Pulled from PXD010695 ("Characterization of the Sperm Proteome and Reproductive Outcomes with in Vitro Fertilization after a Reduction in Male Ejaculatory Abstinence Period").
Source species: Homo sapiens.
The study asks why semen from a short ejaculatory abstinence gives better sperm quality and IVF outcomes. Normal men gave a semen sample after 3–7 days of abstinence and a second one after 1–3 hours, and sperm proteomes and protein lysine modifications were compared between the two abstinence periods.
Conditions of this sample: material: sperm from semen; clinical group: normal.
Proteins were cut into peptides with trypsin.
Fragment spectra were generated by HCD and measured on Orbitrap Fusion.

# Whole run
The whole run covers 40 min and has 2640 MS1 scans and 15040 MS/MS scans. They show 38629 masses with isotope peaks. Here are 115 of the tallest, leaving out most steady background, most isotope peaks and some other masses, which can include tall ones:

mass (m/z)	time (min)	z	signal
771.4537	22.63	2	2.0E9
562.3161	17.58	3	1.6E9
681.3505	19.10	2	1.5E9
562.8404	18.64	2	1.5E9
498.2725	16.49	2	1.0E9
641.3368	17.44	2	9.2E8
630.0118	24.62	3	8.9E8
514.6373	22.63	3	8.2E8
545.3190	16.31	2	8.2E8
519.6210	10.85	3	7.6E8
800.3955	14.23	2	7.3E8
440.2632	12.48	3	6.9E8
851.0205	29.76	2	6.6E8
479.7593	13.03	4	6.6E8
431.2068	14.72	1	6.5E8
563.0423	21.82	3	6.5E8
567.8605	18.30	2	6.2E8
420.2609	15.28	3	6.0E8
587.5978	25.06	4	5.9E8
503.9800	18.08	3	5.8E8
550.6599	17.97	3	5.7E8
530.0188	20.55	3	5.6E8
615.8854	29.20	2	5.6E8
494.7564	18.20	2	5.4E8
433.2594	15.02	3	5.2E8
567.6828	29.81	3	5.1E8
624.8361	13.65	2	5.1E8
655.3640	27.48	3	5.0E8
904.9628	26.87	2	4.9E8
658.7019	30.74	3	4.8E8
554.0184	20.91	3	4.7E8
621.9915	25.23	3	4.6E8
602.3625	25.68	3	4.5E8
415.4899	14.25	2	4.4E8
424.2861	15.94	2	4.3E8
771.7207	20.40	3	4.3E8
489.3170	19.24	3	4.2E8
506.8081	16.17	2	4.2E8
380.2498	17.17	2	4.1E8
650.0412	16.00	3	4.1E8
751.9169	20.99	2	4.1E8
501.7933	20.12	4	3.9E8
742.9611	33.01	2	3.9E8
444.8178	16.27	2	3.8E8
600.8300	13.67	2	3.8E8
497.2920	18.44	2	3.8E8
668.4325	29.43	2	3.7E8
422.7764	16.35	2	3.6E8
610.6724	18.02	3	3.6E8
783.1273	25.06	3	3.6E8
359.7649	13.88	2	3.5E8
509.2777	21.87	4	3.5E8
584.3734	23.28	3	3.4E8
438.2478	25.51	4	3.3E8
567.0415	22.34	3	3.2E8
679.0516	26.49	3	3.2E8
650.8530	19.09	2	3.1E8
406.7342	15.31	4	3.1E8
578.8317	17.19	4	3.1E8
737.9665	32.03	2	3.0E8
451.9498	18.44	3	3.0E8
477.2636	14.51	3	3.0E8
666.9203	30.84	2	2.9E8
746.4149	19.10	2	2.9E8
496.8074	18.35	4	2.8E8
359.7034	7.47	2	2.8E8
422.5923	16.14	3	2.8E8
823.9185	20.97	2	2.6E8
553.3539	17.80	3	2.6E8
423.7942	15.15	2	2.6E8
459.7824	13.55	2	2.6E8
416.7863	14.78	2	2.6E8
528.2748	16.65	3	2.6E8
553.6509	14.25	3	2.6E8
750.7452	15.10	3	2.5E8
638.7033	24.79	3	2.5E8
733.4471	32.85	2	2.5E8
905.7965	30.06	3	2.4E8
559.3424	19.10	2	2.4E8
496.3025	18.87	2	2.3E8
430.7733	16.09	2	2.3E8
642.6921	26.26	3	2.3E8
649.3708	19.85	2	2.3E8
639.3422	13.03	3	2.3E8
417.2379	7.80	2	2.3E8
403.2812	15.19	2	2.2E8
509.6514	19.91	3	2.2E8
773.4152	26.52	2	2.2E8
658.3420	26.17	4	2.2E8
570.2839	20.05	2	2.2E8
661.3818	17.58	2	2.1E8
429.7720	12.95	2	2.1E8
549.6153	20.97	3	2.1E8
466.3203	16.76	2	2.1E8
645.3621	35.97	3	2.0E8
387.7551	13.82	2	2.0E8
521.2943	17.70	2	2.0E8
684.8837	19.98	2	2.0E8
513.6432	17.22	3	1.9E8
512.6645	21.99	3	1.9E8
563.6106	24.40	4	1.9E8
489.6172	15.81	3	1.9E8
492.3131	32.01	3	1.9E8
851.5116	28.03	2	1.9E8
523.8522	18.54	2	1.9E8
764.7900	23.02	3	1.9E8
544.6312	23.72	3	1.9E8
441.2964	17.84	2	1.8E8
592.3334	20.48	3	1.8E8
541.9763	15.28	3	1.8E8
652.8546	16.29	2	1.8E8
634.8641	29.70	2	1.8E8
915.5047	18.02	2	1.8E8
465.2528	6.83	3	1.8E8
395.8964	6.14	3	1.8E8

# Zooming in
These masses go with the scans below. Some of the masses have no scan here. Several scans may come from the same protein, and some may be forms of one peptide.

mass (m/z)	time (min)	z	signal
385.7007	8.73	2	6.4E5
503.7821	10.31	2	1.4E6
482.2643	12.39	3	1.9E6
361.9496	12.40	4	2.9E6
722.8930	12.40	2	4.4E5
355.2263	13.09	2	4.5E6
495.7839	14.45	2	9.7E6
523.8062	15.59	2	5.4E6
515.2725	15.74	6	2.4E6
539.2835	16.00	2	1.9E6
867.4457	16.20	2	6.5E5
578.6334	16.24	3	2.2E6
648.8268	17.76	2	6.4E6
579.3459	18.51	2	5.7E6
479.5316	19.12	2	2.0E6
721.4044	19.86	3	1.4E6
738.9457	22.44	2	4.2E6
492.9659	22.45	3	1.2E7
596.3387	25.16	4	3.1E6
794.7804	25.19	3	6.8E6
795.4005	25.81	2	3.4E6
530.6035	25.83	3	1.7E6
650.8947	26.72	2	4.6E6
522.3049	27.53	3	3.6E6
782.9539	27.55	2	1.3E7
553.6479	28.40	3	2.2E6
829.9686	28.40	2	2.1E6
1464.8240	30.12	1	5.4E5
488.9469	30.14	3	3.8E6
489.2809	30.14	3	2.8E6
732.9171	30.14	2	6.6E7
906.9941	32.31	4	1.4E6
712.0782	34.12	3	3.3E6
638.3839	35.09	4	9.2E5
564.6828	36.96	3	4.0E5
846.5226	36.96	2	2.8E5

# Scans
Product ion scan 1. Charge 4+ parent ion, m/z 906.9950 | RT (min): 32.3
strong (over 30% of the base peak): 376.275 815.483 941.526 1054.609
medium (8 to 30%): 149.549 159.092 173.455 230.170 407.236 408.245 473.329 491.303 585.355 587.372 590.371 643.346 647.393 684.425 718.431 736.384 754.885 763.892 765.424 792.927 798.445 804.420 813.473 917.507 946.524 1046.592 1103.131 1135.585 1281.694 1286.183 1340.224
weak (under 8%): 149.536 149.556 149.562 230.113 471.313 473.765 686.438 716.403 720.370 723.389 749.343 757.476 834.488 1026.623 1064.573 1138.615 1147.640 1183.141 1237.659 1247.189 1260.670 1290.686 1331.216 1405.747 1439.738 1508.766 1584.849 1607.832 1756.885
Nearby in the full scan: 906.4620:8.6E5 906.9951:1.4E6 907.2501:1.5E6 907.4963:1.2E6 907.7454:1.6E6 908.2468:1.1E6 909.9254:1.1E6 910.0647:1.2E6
Leading candidate: (tmt)-LQNVEQLPPDEIK(tmt)ELC(cam)QSVMPAGVDK(tmt)
Certainty: near certain
Source protein: Nuclear pore complex protein Nup205 (NUP205, Q92621)
Fragment assignments:
y1: 376.275
y2: 491.303
y3: 590.371
y4: 647.393
y5: 718.431
y6: 815.483
y6++: 408.245
y7: 946.524
y7++: 473.765
y18++: 1237.659
y19++: 1286.183
b2: 471.313
b3: 585.355
b4: 684.425
b5: 813.473
b6: 941.526
b7: 1054.609
b14++: 1046.592
b15++: 1103.131
b16++: 1183.141
b18++: 1290.686
b19++: 1340.224
b20++: 1405.747
b18-H2O++: 1281.694
b19-H2O++: 1331.216
intact tag: 230.170

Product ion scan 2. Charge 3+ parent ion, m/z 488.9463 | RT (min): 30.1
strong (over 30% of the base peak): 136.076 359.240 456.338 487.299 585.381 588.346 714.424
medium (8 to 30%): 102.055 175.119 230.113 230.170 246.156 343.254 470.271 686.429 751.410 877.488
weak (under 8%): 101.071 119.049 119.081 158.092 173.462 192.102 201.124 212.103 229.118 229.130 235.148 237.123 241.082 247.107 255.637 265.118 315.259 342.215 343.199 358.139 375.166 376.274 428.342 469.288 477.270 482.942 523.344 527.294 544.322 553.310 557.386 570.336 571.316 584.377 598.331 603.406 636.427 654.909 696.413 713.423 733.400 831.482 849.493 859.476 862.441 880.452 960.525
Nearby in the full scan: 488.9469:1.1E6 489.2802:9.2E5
Leading candidate: (tmt)-LLEEYTQLAR
Certainty: near certain
Source protein: Deaminated glutathione amidase (NIT1, Q86X76)
Fragment assignments:
y1: 175.119
y2: 246.156
y3: 359.240
y4: 487.299
y5: 588.346
y6: 751.410
y7: 880.452
b1: 343.254
b2: 456.338
b3: 585.381
b4: 714.424
b5: 877.488
y1-NH3: 158.092
y2-NH3: 229.130
y3-NH3: 342.215
y4-H2O: 469.288
y4-NH3: 470.271
y5-H2O: 570.336
y5-NH3: 571.316
y6-H2O: 733.400
y7-H2O: 862.441
b4-H2O: 696.413
b5-H2O: 859.476
b6-H2O: 960.525
a1: 315.259
a2: 428.342
a3: 557.386
a4: 686.429
a5: 849.493
precursor-H2O+++: 482.942
int(TQ-H2O): 212.103
int(TQ): 230.113
int(YT-CO): 237.123
int(YT-H2O): 247.107
int(YT): 265.118
int(TQL): 343.199
immonium Q: 101.071
immonium E: 102.055
immonium Y: 136.076
intact tag: 230.170

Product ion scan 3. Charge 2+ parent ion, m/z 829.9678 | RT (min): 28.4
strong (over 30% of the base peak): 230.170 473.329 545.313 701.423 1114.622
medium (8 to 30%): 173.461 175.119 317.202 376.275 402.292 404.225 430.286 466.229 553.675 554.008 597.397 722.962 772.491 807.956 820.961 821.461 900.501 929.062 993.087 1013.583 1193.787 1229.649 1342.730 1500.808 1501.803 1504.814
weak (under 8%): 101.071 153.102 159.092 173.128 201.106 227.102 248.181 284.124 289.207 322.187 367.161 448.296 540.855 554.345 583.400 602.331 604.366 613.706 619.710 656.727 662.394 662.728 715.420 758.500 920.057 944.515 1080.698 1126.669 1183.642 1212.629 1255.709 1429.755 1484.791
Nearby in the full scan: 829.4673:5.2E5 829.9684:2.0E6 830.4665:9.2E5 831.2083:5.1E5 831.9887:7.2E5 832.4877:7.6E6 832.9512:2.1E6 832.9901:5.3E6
Leading candidate: (tmt)-SIN(deam)GLGQILETQR
Certainty: near certain
Source protein: Zinc-regulated GTPase metalloprotein activator 1A (ZNG1A, Q9BRT8) (or a close relative)
Fragment assignments:
y1: 175.119
y3: 404.225
y8: 944.515
y10: 1114.622
y11: 1229.649
y12: 1342.730
b1: 317.202
b2: 430.286
b3: 545.313
b4: 602.331
b5: 715.420
b7: 900.501
b8: 1013.583
b9: 1126.669
b10: 1255.709
y11-NH3: 1212.629
a1: 289.207
a2: 402.292
precursor-H2O++: 820.961
precursor-NH3++: 821.461
immonium Q: 101.071
intact tag: 230.170

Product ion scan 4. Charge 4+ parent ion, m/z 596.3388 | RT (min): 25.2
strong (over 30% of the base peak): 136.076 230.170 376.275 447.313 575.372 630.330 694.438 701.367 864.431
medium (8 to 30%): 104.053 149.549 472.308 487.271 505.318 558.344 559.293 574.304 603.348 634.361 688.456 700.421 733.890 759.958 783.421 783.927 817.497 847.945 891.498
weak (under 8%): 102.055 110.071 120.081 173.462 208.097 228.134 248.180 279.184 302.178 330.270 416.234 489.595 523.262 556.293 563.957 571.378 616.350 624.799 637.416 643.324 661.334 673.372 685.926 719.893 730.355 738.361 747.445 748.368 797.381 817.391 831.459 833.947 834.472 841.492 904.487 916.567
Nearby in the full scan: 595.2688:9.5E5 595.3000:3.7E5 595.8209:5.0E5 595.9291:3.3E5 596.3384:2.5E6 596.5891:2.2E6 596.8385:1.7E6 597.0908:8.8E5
Leading candidate: (tmt)-DVDAAYMNK(tmt)VELQAK(tmt)
Certainty: near certain
Source protein: Keratin, type II cytoskeletal 6A (KRT6A, P02538) (or a close relative), a common contaminant
Fragment assignments:
y1: 376.275
y2: 447.313
y3: 575.372
y4: 688.456
y5: 817.497
y6: 916.567
y7++: 637.416
y8++: 694.438
y9++: 759.958
y10++: 841.492
b3: 559.293
b4: 630.330
b5: 701.367
b6: 864.431
b9++: 733.890
b10++: 783.421
b11++: 847.945
b12++: 904.487
y3-NH3: 558.344
y8-NH3++: 685.926
a5: 673.372
int(NK(tmt)): 472.308
int(NK(tmt)V): 571.378
int(MNK(tmt)): 603.348
int(NK(tmt)VE): 700.421
immonium E: 102.055
immonium M: 104.053
immonium Y: 136.076
intact tag: 230.170
b10++ isotope: 783.927

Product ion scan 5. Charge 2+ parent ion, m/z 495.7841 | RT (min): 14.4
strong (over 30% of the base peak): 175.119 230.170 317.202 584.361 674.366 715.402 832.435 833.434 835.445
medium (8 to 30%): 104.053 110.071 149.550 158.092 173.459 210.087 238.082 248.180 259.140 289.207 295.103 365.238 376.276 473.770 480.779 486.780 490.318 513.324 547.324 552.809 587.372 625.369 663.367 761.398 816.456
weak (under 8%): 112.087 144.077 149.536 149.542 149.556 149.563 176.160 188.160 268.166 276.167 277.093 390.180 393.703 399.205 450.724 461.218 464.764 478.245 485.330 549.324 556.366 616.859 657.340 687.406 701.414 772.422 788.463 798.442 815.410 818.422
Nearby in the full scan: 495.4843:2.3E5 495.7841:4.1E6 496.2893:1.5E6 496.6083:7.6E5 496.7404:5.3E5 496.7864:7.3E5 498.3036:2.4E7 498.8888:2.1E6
Leading candidate: (tmt)-SPVAMTR
Certainty: near certain
Source protein: Laminin subunit alpha-5 (LAMA5, O15230)
Fragment assignments:
y1: 175.119
y2: 276.167
y4: 478.245
y6: 674.366
b1: 317.202
b3: 513.324
b4: 584.361
b5: 715.402
b6: 816.456
y1-NH3: 158.092
y2-NH3: 259.140
y3-NH3: 390.180
y4-NH3: 461.218
y6-NH3: 657.340
b6-H2O: 798.442
a1: 289.207
a3: 485.330
a4: 556.366
a5: 687.406
precursor-H2O++: 486.780
int(PVA): 268.166
int(PVAM): 399.205
immonium M: 104.053
immonium R-NH3: 112.087
intact tag: 230.170

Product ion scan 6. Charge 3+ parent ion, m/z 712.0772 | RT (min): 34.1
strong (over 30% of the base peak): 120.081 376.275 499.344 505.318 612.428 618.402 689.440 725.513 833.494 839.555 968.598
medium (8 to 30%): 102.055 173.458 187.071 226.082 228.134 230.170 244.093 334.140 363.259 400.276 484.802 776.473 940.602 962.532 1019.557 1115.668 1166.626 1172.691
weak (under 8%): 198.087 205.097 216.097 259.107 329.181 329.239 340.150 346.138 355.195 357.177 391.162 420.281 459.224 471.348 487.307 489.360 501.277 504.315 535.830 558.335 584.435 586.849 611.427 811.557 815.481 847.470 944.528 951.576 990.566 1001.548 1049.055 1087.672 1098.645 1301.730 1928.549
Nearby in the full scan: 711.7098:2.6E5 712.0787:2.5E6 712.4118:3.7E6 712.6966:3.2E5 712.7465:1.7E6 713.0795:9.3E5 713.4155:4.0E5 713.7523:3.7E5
Leading candidate: (tmt)-VAVILNEFGEGSALEK(tmt)
Certainty: near certain
Source protein: Zinc-regulated GTPase metalloprotein activator 1A (ZNG1A, Q9BRT8) (or a close relative)
Fragment assignments:
y1: 376.275
y2: 505.318
y3: 618.402
y4: 689.440
y5: 776.473
y6: 833.494
y7: 962.532
y8: 1019.557
y9: 1166.626
b1: 329.239
b2: 400.276
b3: 499.344
b4: 612.428
b5: 725.513
b6: 839.555
b7: 968.598
b8: 1115.668
b9: 1172.691
b10: 1301.730
y2-H2O: 487.307
y6-H2O: 815.481
y7-H2O: 944.528
y8-H2O: 1001.548
y8-H2O++: 501.277
b7-NH3: 951.576
b8-NH3: 1098.645
a3: 471.348
a4: 584.435
a6: 811.557
a7: 940.602
a8: 1087.672
int(GE): 187.071
int(GSA-H2O): 198.087
int(FG): 205.097
int(GSA): 216.097
int(NE-H2O): 226.082
int(LN): 228.134
int(NE): 244.093
int(GSAL): 329.181
int(EFG): 334.140
int(LNE): 357.177
int(NEF): 391.162
immonium E: 102.055
immonium F: 120.081
intact tag: 230.170

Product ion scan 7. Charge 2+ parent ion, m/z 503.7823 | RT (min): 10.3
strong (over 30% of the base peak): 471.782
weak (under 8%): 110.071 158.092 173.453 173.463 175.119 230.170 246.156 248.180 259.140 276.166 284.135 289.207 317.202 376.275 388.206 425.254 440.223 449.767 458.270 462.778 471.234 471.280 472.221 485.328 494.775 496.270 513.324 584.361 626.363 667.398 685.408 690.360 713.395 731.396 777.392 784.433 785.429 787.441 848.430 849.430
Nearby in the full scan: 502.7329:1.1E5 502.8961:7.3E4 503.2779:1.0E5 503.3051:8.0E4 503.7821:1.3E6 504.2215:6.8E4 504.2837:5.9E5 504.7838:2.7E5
Relative to scan 5, this peptide measures about 16.00 Da heavier. Shared peaks include that scan's b1, b3, b4, y1 and y2. Moved by the same mass: scan 5's b5 to 731.396, y6 to 690.360.
Leading candidate: (tmt)-SPVAM(ox)TR
Certainty: near certain
Source protein: Laminin subunit alpha-5 (LAMA5, O15230)
Fragment assignments:
y1: 175.119
y2: 276.166
y6: 690.360
b1: 317.202
b3: 513.324
b4: 584.361
b5: 731.396
y1-NH3: 158.092
y2-NH3: 259.140
y6-CH4SO: 626.363
b5-CH4SO: 667.398
a1: 289.207
a3: 485.328
precursor-CH4SO++: 471.782
precursor-H2O++: 494.775
intact tag: 230.170

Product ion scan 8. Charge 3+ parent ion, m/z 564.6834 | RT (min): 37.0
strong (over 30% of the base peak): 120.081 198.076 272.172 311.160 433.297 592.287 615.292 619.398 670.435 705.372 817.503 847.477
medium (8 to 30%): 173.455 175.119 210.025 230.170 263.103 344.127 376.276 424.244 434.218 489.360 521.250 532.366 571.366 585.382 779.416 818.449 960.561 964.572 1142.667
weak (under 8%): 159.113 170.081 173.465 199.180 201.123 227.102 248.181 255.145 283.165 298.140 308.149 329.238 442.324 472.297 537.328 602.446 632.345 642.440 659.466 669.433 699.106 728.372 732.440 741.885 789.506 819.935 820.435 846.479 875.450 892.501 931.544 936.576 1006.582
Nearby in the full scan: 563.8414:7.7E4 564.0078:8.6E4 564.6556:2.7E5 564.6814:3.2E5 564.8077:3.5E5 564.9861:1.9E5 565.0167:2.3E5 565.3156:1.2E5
Leading candidate: (tmt)-EIIFDLLSVGK(tmt)
Certainty: near certain
Source protein: Protein furry homolog-like (FRYL, O94915)
Fragment assignments:
y1: 376.276
y2: 433.297
y3: 532.366
y4: 619.398
b2: 472.297
b3: 585.382
b5: 847.477
b6: 960.561
b8-H2O: 1142.667
immonium F: 120.081
intact tag: 230.170
Likely also present: (tmt)-VLEVFFIPMDPR, charge 3, m/z 564.65; its peaks: y1 175.119, y2 272.172, b2 442.324, b3 571.366, y5 615.292, b4 670.435, y6 728.372, b5 817.503, y7 875.450, b6 964.572

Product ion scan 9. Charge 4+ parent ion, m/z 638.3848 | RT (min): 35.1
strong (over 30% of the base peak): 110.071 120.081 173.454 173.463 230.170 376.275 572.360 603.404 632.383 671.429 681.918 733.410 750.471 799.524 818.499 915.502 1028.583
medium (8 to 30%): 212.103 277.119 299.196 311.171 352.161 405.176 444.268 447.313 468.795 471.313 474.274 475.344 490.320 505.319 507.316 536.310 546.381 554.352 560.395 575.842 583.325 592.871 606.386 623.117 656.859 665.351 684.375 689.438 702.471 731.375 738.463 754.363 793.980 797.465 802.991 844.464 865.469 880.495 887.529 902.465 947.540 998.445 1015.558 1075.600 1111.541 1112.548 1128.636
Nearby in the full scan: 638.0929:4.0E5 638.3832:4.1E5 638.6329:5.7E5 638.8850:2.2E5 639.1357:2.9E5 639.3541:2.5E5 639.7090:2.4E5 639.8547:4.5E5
Leading candidate: (tmt)-IQTVFEQLVLVDHPNIVK(tmt)
Certainty: near certain
Source protein: Nuclear receptor-binding protein 2 (NRBP2, Q9NSY0)
Fragment assignments:
y1: 376.275
y2: 475.344
y4: 702.471
y5: 799.524
y6++: 468.795
y8++: 575.842
y9++: 632.383
y10++: 681.918
y11++: 738.463
b2: 471.313
b3: 572.360
b4: 671.429
b5: 818.499
b6: 947.540
b7: 1075.600
y12-NH3++: 793.980
b3-H2O: 554.352
int(PN): 212.103
int(FE): 277.119
int(VDH): 352.161
int(FEQ): 405.176
immonium H: 110.071
immonium F: 120.081
intact tag: 230.170
Likely also present: (tmt)-DALSDLALHFLNK(tmt), charge 3, m/z 639.04; its peaks: y2 490.320, y3 603.404, b5 731.375, y4 750.471, b6 844.464, y5 887.529, b7 915.502, b8 1028.583

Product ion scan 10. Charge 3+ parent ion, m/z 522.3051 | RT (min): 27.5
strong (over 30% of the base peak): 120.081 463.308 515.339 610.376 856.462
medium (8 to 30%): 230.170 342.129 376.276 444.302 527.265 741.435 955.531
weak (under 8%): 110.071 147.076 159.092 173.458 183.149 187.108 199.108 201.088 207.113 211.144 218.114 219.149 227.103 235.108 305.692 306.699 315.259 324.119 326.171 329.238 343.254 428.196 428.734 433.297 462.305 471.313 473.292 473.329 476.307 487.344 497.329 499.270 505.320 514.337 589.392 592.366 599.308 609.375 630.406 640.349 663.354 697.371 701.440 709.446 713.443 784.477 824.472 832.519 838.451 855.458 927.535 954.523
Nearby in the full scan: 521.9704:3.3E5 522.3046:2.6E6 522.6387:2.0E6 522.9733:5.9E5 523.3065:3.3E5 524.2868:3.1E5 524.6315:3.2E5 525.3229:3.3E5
Leading candidate: (tmt)-LTAPEDVFSK(tmt)
Certainty: near certain
Source protein: Nuclear pore complex protein Nup205 (NUP205, Q92621)
Fragment assignments:
y1: 376.276
y2: 463.308
y3: 610.376
y3++: 305.692
y4: 709.446
y5: 824.472
b1: 343.254
b2: 444.302
b3: 515.339
b5: 741.435
b6: 856.462
b7: 955.531
y3-H2O: 592.366
b3-H2O: 497.329
b6-H2O: 838.451
a1: 315.259
a3: 487.344
a5: 713.443
a7: 927.535
int(PE-CO): 199.108
int(FS-CO): 207.113
int(PE): 227.103
int(FS): 235.108
int(PED-H2O): 324.119
int(PED): 342.129
immonium F: 120.081
intact tag: 230.170

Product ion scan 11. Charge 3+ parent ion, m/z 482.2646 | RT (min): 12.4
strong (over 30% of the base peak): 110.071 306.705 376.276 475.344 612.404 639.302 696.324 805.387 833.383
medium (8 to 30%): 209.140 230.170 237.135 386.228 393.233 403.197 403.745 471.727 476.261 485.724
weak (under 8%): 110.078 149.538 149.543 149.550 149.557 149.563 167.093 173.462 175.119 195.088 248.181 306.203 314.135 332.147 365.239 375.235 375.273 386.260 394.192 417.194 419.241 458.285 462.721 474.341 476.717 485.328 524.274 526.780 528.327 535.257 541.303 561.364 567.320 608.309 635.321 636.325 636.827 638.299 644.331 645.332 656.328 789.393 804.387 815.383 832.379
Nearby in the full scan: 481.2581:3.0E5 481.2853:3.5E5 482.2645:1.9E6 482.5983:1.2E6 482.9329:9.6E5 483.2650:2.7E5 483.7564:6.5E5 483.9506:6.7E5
Leading candidate: (tmt)-YMDGHHVK(tmt)
Certainty: near certain
Source protein: Mitochondrial import inner membrane translocase subunit TIM50 (TIMM50, Q3ZCQ8)
Fragment assignments:
y1: 376.276
y2: 475.344
y3: 612.404
y3++: 306.705
y4++: 375.235
y5++: 403.745
y7++: 526.780
b1: 393.233
b2: 524.274
b3: 639.302
b4: 696.324
b5: 833.383
b5++: 417.194
b6++: 485.724
b7++: 535.257
b6-H2O++: 476.717
a1: 365.239
a5: 805.387
precursor-H2O+++: 476.261
int(GH-CO): 167.093
int(GH): 195.088
int(HV-CO): 209.140
int(HV): 237.135
int(GHH): 332.147
immonium H: 110.071
intact tag: 230.170

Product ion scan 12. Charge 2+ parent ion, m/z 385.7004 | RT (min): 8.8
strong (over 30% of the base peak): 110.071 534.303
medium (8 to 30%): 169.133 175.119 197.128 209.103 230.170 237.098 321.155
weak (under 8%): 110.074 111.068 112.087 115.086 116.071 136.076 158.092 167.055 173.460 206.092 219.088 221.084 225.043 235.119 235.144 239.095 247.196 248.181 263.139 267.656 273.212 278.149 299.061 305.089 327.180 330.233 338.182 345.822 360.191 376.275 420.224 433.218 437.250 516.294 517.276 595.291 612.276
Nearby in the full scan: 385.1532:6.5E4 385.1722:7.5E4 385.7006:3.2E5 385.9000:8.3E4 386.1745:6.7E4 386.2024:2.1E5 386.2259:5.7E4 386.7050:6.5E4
Leading candidate: unidentified

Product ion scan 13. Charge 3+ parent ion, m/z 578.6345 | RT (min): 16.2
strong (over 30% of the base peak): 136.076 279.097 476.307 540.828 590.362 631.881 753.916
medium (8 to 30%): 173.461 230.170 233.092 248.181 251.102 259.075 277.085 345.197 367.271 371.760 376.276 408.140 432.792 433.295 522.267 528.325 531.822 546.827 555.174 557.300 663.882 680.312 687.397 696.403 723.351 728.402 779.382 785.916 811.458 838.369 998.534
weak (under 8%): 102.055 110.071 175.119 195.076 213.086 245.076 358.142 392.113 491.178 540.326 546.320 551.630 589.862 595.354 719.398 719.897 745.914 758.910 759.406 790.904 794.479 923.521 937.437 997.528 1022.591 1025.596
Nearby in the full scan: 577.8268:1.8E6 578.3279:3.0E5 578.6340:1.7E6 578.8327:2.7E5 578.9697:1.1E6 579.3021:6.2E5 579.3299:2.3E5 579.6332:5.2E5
Leading candidate: YDEM(ox)VESMK(tmt)K(tmt)
Certainty: near certain
Source protein: 14-3-3 protein epsilon (YWHAE, P62258)
Fragment assignments:
y1: 376.276
y2++: 367.271
y3++: 432.792
y4++: 476.307
y5++: 540.828
y6++: 590.362
y7++: 663.882
y8++: 728.402
y9++: 785.916
b2: 279.097
b3: 408.140
b4: 555.174
y5-H2O++: 531.822
y7-CH4SO++: 631.881
y8-CH4SO++: 696.403
y8-H2O++: 719.398
y9-CH4SO++: 753.916
b4-CH4SO: 491.178
a2: 251.102
precursor-CH4SO+++: 557.300
int(DE): 245.076
int(EM(ox)-H2O): 259.075
int(EM(ox)): 277.085
int(DEM(ox)): 392.113
immonium E: 102.055
immonium Y: 136.076
intact tag: 230.170
y3++ isotope: 433.295
y8-H2O++ isotope: 719.897

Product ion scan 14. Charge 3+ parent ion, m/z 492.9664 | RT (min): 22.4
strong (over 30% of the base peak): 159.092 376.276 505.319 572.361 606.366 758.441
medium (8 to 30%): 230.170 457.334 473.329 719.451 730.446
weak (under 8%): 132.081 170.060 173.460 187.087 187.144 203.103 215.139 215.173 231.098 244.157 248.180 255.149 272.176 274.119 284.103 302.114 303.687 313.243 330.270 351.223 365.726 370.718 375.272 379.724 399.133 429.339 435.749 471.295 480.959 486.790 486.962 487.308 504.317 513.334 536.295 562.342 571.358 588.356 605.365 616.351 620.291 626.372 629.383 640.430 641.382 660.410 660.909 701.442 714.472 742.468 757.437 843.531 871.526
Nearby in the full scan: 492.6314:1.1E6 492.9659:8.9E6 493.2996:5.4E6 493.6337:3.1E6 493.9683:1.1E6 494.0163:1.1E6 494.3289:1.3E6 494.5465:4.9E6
Leading candidate: (ac)-MK(tmt)NLLTEK(tmt)
Certainty: very likely
Source protein: Protein SFI1 homolog (SFI1, A8K8P3)
Fragment assignments:
y1: 376.276
y2: 505.319
y3: 606.366
y3++: 303.687
y4: 719.451
b4: 758.441
b4++: 379.724
b5: 871.526
b6++: 486.790
y2-H2O: 487.308
y2-H2O++: 244.157
y3-H2O: 588.356
y4-H2O: 701.442
y4-H2O++: 351.223
b4-H2O++: 370.718
a4: 730.446
a5: 843.531
precursor-H2O+++: 486.962
int(LT-CO): 187.144
int(TE-CO): 203.103
int(LT): 215.139
int(TE): 231.098
intact tag: 230.170

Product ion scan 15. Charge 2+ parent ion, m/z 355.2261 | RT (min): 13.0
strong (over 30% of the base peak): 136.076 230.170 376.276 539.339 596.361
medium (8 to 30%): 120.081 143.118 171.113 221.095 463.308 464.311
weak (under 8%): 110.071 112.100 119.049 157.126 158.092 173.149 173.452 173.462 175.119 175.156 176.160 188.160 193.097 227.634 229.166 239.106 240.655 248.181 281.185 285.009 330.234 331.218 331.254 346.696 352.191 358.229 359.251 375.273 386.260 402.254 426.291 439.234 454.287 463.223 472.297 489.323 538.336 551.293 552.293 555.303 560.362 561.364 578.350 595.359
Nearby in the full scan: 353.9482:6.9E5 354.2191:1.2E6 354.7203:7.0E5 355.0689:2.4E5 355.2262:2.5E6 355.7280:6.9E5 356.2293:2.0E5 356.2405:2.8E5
Leading candidate: none found

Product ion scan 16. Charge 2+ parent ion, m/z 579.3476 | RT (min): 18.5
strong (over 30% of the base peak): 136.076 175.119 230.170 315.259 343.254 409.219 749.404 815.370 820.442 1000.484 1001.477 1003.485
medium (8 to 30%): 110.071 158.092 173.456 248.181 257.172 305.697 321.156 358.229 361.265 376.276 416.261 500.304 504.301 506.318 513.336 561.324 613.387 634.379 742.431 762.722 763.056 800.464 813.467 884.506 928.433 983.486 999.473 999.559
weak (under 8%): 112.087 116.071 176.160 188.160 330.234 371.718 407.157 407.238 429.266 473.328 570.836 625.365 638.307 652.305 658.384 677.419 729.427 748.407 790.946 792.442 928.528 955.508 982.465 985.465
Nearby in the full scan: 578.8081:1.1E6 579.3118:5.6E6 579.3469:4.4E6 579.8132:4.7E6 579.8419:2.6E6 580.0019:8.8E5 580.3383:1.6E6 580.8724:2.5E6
Leading candidate: (tmt)-QAALEAAVR
Certainty: near certain
Source protein: Protein Shroom1 (SHROOM1, Q2M3G4)
Fragment assignments:
y1: 175.119
y4: 416.261
y6: 658.384
y7: 729.427
y8: 800.464
b1: 358.229
b2: 429.266
b3: 500.304
b4: 613.387
b5: 742.431
b6: 813.467
b7: 884.506
y1-NH3: 158.092
a1: 330.234
precursor-NH3++: 570.836
immonium R-NH3: 112.087
intact tag: 230.170
Likely also present: (tmt)-IYQDAYR, charge 2, m/z 579.31; its peaks: y3 409.219, b2 506.318, b3 634.379, y5 652.305, b4 749.404, y6 815.370, b5 820.442

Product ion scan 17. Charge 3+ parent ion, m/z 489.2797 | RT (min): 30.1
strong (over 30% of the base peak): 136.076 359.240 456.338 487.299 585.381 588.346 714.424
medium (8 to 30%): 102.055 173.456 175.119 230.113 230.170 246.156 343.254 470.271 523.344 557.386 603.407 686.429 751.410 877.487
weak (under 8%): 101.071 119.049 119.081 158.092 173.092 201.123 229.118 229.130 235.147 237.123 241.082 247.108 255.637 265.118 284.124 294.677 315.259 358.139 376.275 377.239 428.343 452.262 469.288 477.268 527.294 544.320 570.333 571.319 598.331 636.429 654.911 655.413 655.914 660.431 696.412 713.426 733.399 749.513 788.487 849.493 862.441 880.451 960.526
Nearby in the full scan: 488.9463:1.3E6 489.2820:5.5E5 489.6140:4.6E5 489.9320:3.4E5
Leading candidate: (tmt)-LLEEYTQLAR via the M+1 peak
Certainty: near certain
Source protein: Deaminated glutathione amidase (NIT1, Q86X76)
Fragment assignments:
y1: 175.119
y2: 246.156
y3: 359.240
y4: 487.299
y5: 588.346
y5++: 294.677
y6: 751.410
y7: 880.451
b1: 343.254
b2: 456.338
b3: 585.381
b4: 714.424
b5: 877.487
y1-NH3: 158.092
y2-NH3: 229.130
y4-H2O: 469.288
y4-NH3: 470.271
y5-H2O: 570.333
y5-NH3: 571.319
y6-H2O: 733.399
y7-H2O: 862.441
b4-H2O: 696.412
b6-H2O: 960.526
a1: 315.259
a2: 428.343
a3: 557.386
a4: 686.429
a5: 849.493
int(TQ): 230.113
int(YT-CO): 237.123
int(YT-H2O): 247.108
int(YT): 265.118
immonium Q: 101.071
immonium E: 102.055
immonium Y: 136.076
intact tag: 230.170

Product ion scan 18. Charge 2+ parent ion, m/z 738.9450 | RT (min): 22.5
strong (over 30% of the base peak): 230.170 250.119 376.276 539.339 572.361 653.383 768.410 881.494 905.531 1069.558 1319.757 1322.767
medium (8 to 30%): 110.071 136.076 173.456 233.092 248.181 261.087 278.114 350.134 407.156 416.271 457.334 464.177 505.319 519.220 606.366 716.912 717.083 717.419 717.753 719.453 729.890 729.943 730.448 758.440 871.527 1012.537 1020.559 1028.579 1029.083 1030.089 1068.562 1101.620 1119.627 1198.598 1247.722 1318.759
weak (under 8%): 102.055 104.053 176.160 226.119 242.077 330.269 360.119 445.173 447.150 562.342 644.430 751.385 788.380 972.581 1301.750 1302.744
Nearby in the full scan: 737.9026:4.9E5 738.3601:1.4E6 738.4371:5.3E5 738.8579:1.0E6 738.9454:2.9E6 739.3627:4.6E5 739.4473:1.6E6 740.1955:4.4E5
Same neutral mass as scan 14, at another charge and at about the same time. Recurring here: scan 14's b4, b5, y1, y2, y3 and y4.
Leading candidate: (ac)-MK(tmt)NLLTEK(tmt)
Certainty: very likely
Source protein: Protein SFI1 homolog (SFI1, A8K8P3)
Fragment assignments:
y1: 376.276
y2: 505.319
y3: 606.366
y4: 719.453
b4: 758.440
b5: 871.527
b6: 972.581
b7: 1101.620
a4: 730.448
precursor-H2O++: 729.943
immonium E: 102.055
immonium M: 104.053
intact tag: 230.170

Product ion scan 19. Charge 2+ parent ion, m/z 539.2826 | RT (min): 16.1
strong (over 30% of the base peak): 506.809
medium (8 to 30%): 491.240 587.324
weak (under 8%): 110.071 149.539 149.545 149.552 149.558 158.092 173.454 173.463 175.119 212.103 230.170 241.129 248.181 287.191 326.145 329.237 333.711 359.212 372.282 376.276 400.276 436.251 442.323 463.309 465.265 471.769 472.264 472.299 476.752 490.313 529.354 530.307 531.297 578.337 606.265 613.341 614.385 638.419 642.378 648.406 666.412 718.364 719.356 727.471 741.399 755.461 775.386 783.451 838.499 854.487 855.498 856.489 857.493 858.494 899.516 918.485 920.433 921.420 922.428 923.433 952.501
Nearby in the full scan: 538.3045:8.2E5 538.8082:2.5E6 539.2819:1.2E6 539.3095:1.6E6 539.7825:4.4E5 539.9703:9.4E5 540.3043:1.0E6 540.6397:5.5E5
Leading candidate: (tmt)-ELN(deam)MGQR
Certainty: near certain
Source protein: Medium-chain specific acyl-CoA dehydrogenase, mitochondrial (ACADM, P11310)
Fragment assignments:
y1: 175.119
y4: 491.240
y5: 606.265
y6: 719.356
b1: 359.212
b2: 472.299
b3: 587.324
b4: 718.364
b5: 775.386
y1-NH3: 158.092
intact tag: 230.170

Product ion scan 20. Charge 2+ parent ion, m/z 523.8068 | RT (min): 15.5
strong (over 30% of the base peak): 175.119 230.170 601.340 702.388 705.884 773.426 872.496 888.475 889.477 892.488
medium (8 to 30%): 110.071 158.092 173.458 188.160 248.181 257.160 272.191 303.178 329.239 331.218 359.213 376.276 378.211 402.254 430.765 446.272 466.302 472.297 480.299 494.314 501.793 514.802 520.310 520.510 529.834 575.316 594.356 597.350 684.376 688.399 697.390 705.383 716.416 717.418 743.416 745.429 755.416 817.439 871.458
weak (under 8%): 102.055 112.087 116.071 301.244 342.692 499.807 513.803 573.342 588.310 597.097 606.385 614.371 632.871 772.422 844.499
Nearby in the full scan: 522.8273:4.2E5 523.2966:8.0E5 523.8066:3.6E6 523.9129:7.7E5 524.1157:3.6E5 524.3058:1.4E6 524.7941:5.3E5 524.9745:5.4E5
Leading candidate: (tmt)-ELEATVR
Certainty: likely
Fragment assignments:
y1: 175.119
y4: 446.272
y5: 575.316
y6: 688.399
b1: 359.213
b2: 472.297
b3: 601.340
b5: 773.426
b6: 872.496
y1-NH3: 158.092
y2-NH3: 257.160
b5-H2O: 755.416
a1: 331.218
a3: 573.342
a5: 745.429
a6: 844.499
precursor-H2O++: 514.802
immonium E: 102.055
immonium R-NH3: 112.087
intact tag: 230.170

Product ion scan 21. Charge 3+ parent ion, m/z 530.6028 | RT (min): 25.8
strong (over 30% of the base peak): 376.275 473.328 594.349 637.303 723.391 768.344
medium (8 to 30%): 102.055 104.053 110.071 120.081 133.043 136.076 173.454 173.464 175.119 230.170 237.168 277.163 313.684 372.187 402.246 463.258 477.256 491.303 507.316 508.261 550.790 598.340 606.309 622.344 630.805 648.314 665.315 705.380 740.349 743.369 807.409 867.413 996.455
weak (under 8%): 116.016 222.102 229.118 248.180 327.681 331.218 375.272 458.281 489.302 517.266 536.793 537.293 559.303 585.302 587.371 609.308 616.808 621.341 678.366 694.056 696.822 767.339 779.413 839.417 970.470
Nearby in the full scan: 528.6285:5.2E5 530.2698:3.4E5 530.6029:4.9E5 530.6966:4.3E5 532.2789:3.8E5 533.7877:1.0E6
Leading candidate: (tmt)-YDEMVESMK(tmt)
Certainty: near certain
Source protein: 14-3-3 protein epsilon (YWHAE, P62258)
Fragment assignments:
y1: 376.275
y2: 507.316
y3: 594.349
y4: 723.391
y6++: 477.256
b2: 508.261
b3: 637.303
b4: 768.344
b5: 867.413
b6: 996.455
y2-H2O: 489.302
y4-H2O: 705.380
a3: 609.308
a4: 740.349
a5: 839.417
int(VE): 229.118
immonium E: 102.055
immonium M: 104.053
immonium Y: 136.076
intact tag: 230.170

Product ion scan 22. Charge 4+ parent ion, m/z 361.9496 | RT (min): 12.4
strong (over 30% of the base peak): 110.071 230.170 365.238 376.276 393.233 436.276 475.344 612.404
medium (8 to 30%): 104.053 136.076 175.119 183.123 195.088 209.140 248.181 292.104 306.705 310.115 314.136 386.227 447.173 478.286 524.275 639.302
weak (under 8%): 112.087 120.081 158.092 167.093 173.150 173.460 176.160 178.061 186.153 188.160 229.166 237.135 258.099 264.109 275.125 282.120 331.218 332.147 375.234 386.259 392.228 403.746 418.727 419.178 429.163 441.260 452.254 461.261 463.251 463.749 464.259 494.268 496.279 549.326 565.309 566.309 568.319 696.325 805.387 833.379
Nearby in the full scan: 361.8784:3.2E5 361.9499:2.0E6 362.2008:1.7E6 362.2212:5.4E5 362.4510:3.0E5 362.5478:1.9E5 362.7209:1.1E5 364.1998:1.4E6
Same neutral mass as scan 11, at another charge and at about the same time. Recurring here: that scan's b4, b5, y1, y2, y3, y3++, y4++ and y5++.
Leading candidate: (tmt)-YMDGHHVK(tmt)
Certainty: near certain
Source protein: Mitochondrial import inner membrane translocase subunit TIM50 (TIMM50, Q3ZCQ8)
Fragment assignments:
y1: 376.276
y2: 475.344
y3: 612.404
y3++: 306.705
y4++: 375.234
y5++: 403.746
y6++: 461.261
b1: 393.233
b2: 524.275
b3: 639.302
b4: 696.325
b5: 833.379
y6-H2O++: 452.254
a1: 365.238
a2: 496.279
a5: 805.387
int(GH-CO): 167.093
int(GH): 195.088
int(HV-CO): 209.140
int(HV): 237.135
int(HH): 275.125
int(DGH): 310.115
int(GHH): 332.147
int(DGHH): 447.173
immonium M: 104.053
immonium H: 110.071
immonium Y: 136.076
intact tag: 230.170

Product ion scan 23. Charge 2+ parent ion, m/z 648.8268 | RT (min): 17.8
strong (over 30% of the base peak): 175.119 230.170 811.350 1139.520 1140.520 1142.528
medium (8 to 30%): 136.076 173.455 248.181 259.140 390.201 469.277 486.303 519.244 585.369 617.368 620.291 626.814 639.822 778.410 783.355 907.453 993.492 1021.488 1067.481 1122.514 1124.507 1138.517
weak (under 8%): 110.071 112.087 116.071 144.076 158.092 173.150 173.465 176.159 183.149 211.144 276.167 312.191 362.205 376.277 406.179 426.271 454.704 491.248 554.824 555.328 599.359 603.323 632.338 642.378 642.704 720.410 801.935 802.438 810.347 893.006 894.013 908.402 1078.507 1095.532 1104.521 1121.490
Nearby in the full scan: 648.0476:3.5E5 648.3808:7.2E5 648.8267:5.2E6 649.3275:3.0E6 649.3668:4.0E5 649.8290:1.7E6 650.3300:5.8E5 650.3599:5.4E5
Leading candidate: (tmt)-C(cam)EEYPLTR
Certainty: near certain
Source protein: Nuclear pore complex protein Nup205 (NUP205, Q92621)
Fragment assignments:
y1: 175.119
y2: 276.167
y4: 486.303
y6: 778.410
y7: 907.453
b1: 390.201
b2: 519.244
b4: 811.350
b5: 908.402
b6: 1021.488
y1-NH3: 158.092
y2-NH3: 259.140
y4-NH3: 469.277
y5-NH3: 632.338
b7-H2O: 1104.521
a1: 362.205
a2: 491.248
a3: 620.291
a4: 783.355
a6: 993.492
precursor-H2O++: 639.822
int(PL-CO): 183.149
int(PL): 211.144
int(PLT): 312.191
immonium R-NH3: 112.087
immonium Y: 136.076
intact tag: 230.170

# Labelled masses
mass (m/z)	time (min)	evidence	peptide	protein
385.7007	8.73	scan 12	not assigned	-
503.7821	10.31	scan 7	(tmt)-SPVAM(ox)TR	LAMA5
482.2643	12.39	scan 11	(tmt)-YMDGHHVK(tmt)	TIMM50
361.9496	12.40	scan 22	(tmt)-YMDGHHVK(tmt)	TIMM50
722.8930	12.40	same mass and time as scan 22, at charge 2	(tmt)-YMDGHHVK(tmt)	TIMM50
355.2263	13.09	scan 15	not assigned	-
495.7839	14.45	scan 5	(tmt)-SPVAMTR	LAMA5
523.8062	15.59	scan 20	(tmt)-ELEATVR (uncertain)	-
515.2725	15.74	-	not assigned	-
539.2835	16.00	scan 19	(tmt)-ELN(deam)MGQR	ACADM
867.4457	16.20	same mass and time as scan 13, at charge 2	YDEM(ox)VESMK(tmt)K(tmt)	YWHAE
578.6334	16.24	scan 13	YDEM(ox)VESMK(tmt)K(tmt)	YWHAE
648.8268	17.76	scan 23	(tmt)-C(cam)EEYPLTR	NUP205
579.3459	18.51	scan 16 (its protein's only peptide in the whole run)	(tmt)-QAALEAAVR	SHROOM1 (rests on one peptide)
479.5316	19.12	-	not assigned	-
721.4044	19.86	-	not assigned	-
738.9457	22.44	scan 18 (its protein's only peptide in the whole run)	(ac)-MK(tmt)NLLTEK(tmt)	SFI1 (rests on one peptide)
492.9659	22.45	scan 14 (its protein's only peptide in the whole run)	(ac)-MK(tmt)NLLTEK(tmt)	SFI1 (rests on one peptide)
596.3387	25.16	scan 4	(tmt)-DVDAAYMNK(tmt)VELQAK(tmt)	KRT6A (or a close relative), a contaminant
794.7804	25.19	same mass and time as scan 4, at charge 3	(tmt)-DVDAAYMNK(tmt)VELQAK(tmt)	KRT6A (or a close relative), a contaminant
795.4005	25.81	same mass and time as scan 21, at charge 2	(tmt)-YDEMVESMK(tmt)	YWHAE
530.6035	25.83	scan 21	(tmt)-YDEMVESMK(tmt)	YWHAE
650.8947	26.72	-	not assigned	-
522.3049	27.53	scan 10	(tmt)-LTAPEDVFSK(tmt)	NUP205
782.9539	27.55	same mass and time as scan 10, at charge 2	(tmt)-LTAPEDVFSK(tmt)	NUP205
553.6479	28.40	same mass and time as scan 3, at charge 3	(tmt)-SIN(deam)GLGQILETQR	ZNG1A (or a close relative)
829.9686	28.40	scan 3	(tmt)-SIN(deam)GLGQILETQR	ZNG1A (or a close relative)
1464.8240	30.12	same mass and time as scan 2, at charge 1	(tmt)-LLEEYTQLAR	NIT1
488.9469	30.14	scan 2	(tmt)-LLEEYTQLAR	NIT1
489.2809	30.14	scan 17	(tmt)-LLEEYTQLAR via the M+1 peak	NIT1
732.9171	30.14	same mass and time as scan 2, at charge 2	(tmt)-LLEEYTQLAR	NIT1
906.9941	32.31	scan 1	(tmt)-LQNVEQLPPDEIK(tmt)ELC(cam)QSVMPAGVDK(tmt)	NUP205
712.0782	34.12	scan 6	(tmt)-VAVILNEFGEGSALEK(tmt)	ZNG1A (or a close relative)
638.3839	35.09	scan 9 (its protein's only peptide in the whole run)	(tmt)-IQTVFEQLVLVDHPNIVK(tmt)	NRBP2 (rests on one peptide)
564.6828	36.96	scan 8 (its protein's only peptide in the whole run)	(tmt)-EIIFDLLSVGK(tmt)	FRYL (rests on one peptide)
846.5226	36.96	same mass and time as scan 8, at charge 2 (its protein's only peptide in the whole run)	(tmt)-EIIFDLLSVGK(tmt)	FRYL (rests on one peptide)

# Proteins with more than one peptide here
- Scans 1, 10 and 23: 3 peptides of Nuclear pore complex protein Nup205 (NUP205, Q92621). These scans cover residues 698-705, 1452-1461 and 1840-1865 of its 2012 residues.
- Scans 3 and 6: 2 peptides of Zinc-regulated GTPase metalloprotein activator 1A (ZNG1A, Q9BRT8). These scans cover residues 71-86 and 222-234 of its 395 residues. Each could also come from a close relative.
- Scans 13 and 21: 2 peptides of 14-3-3 protein epsilon (YWHAE, P62258). These scans cover residues 20-29 of its 255 residues.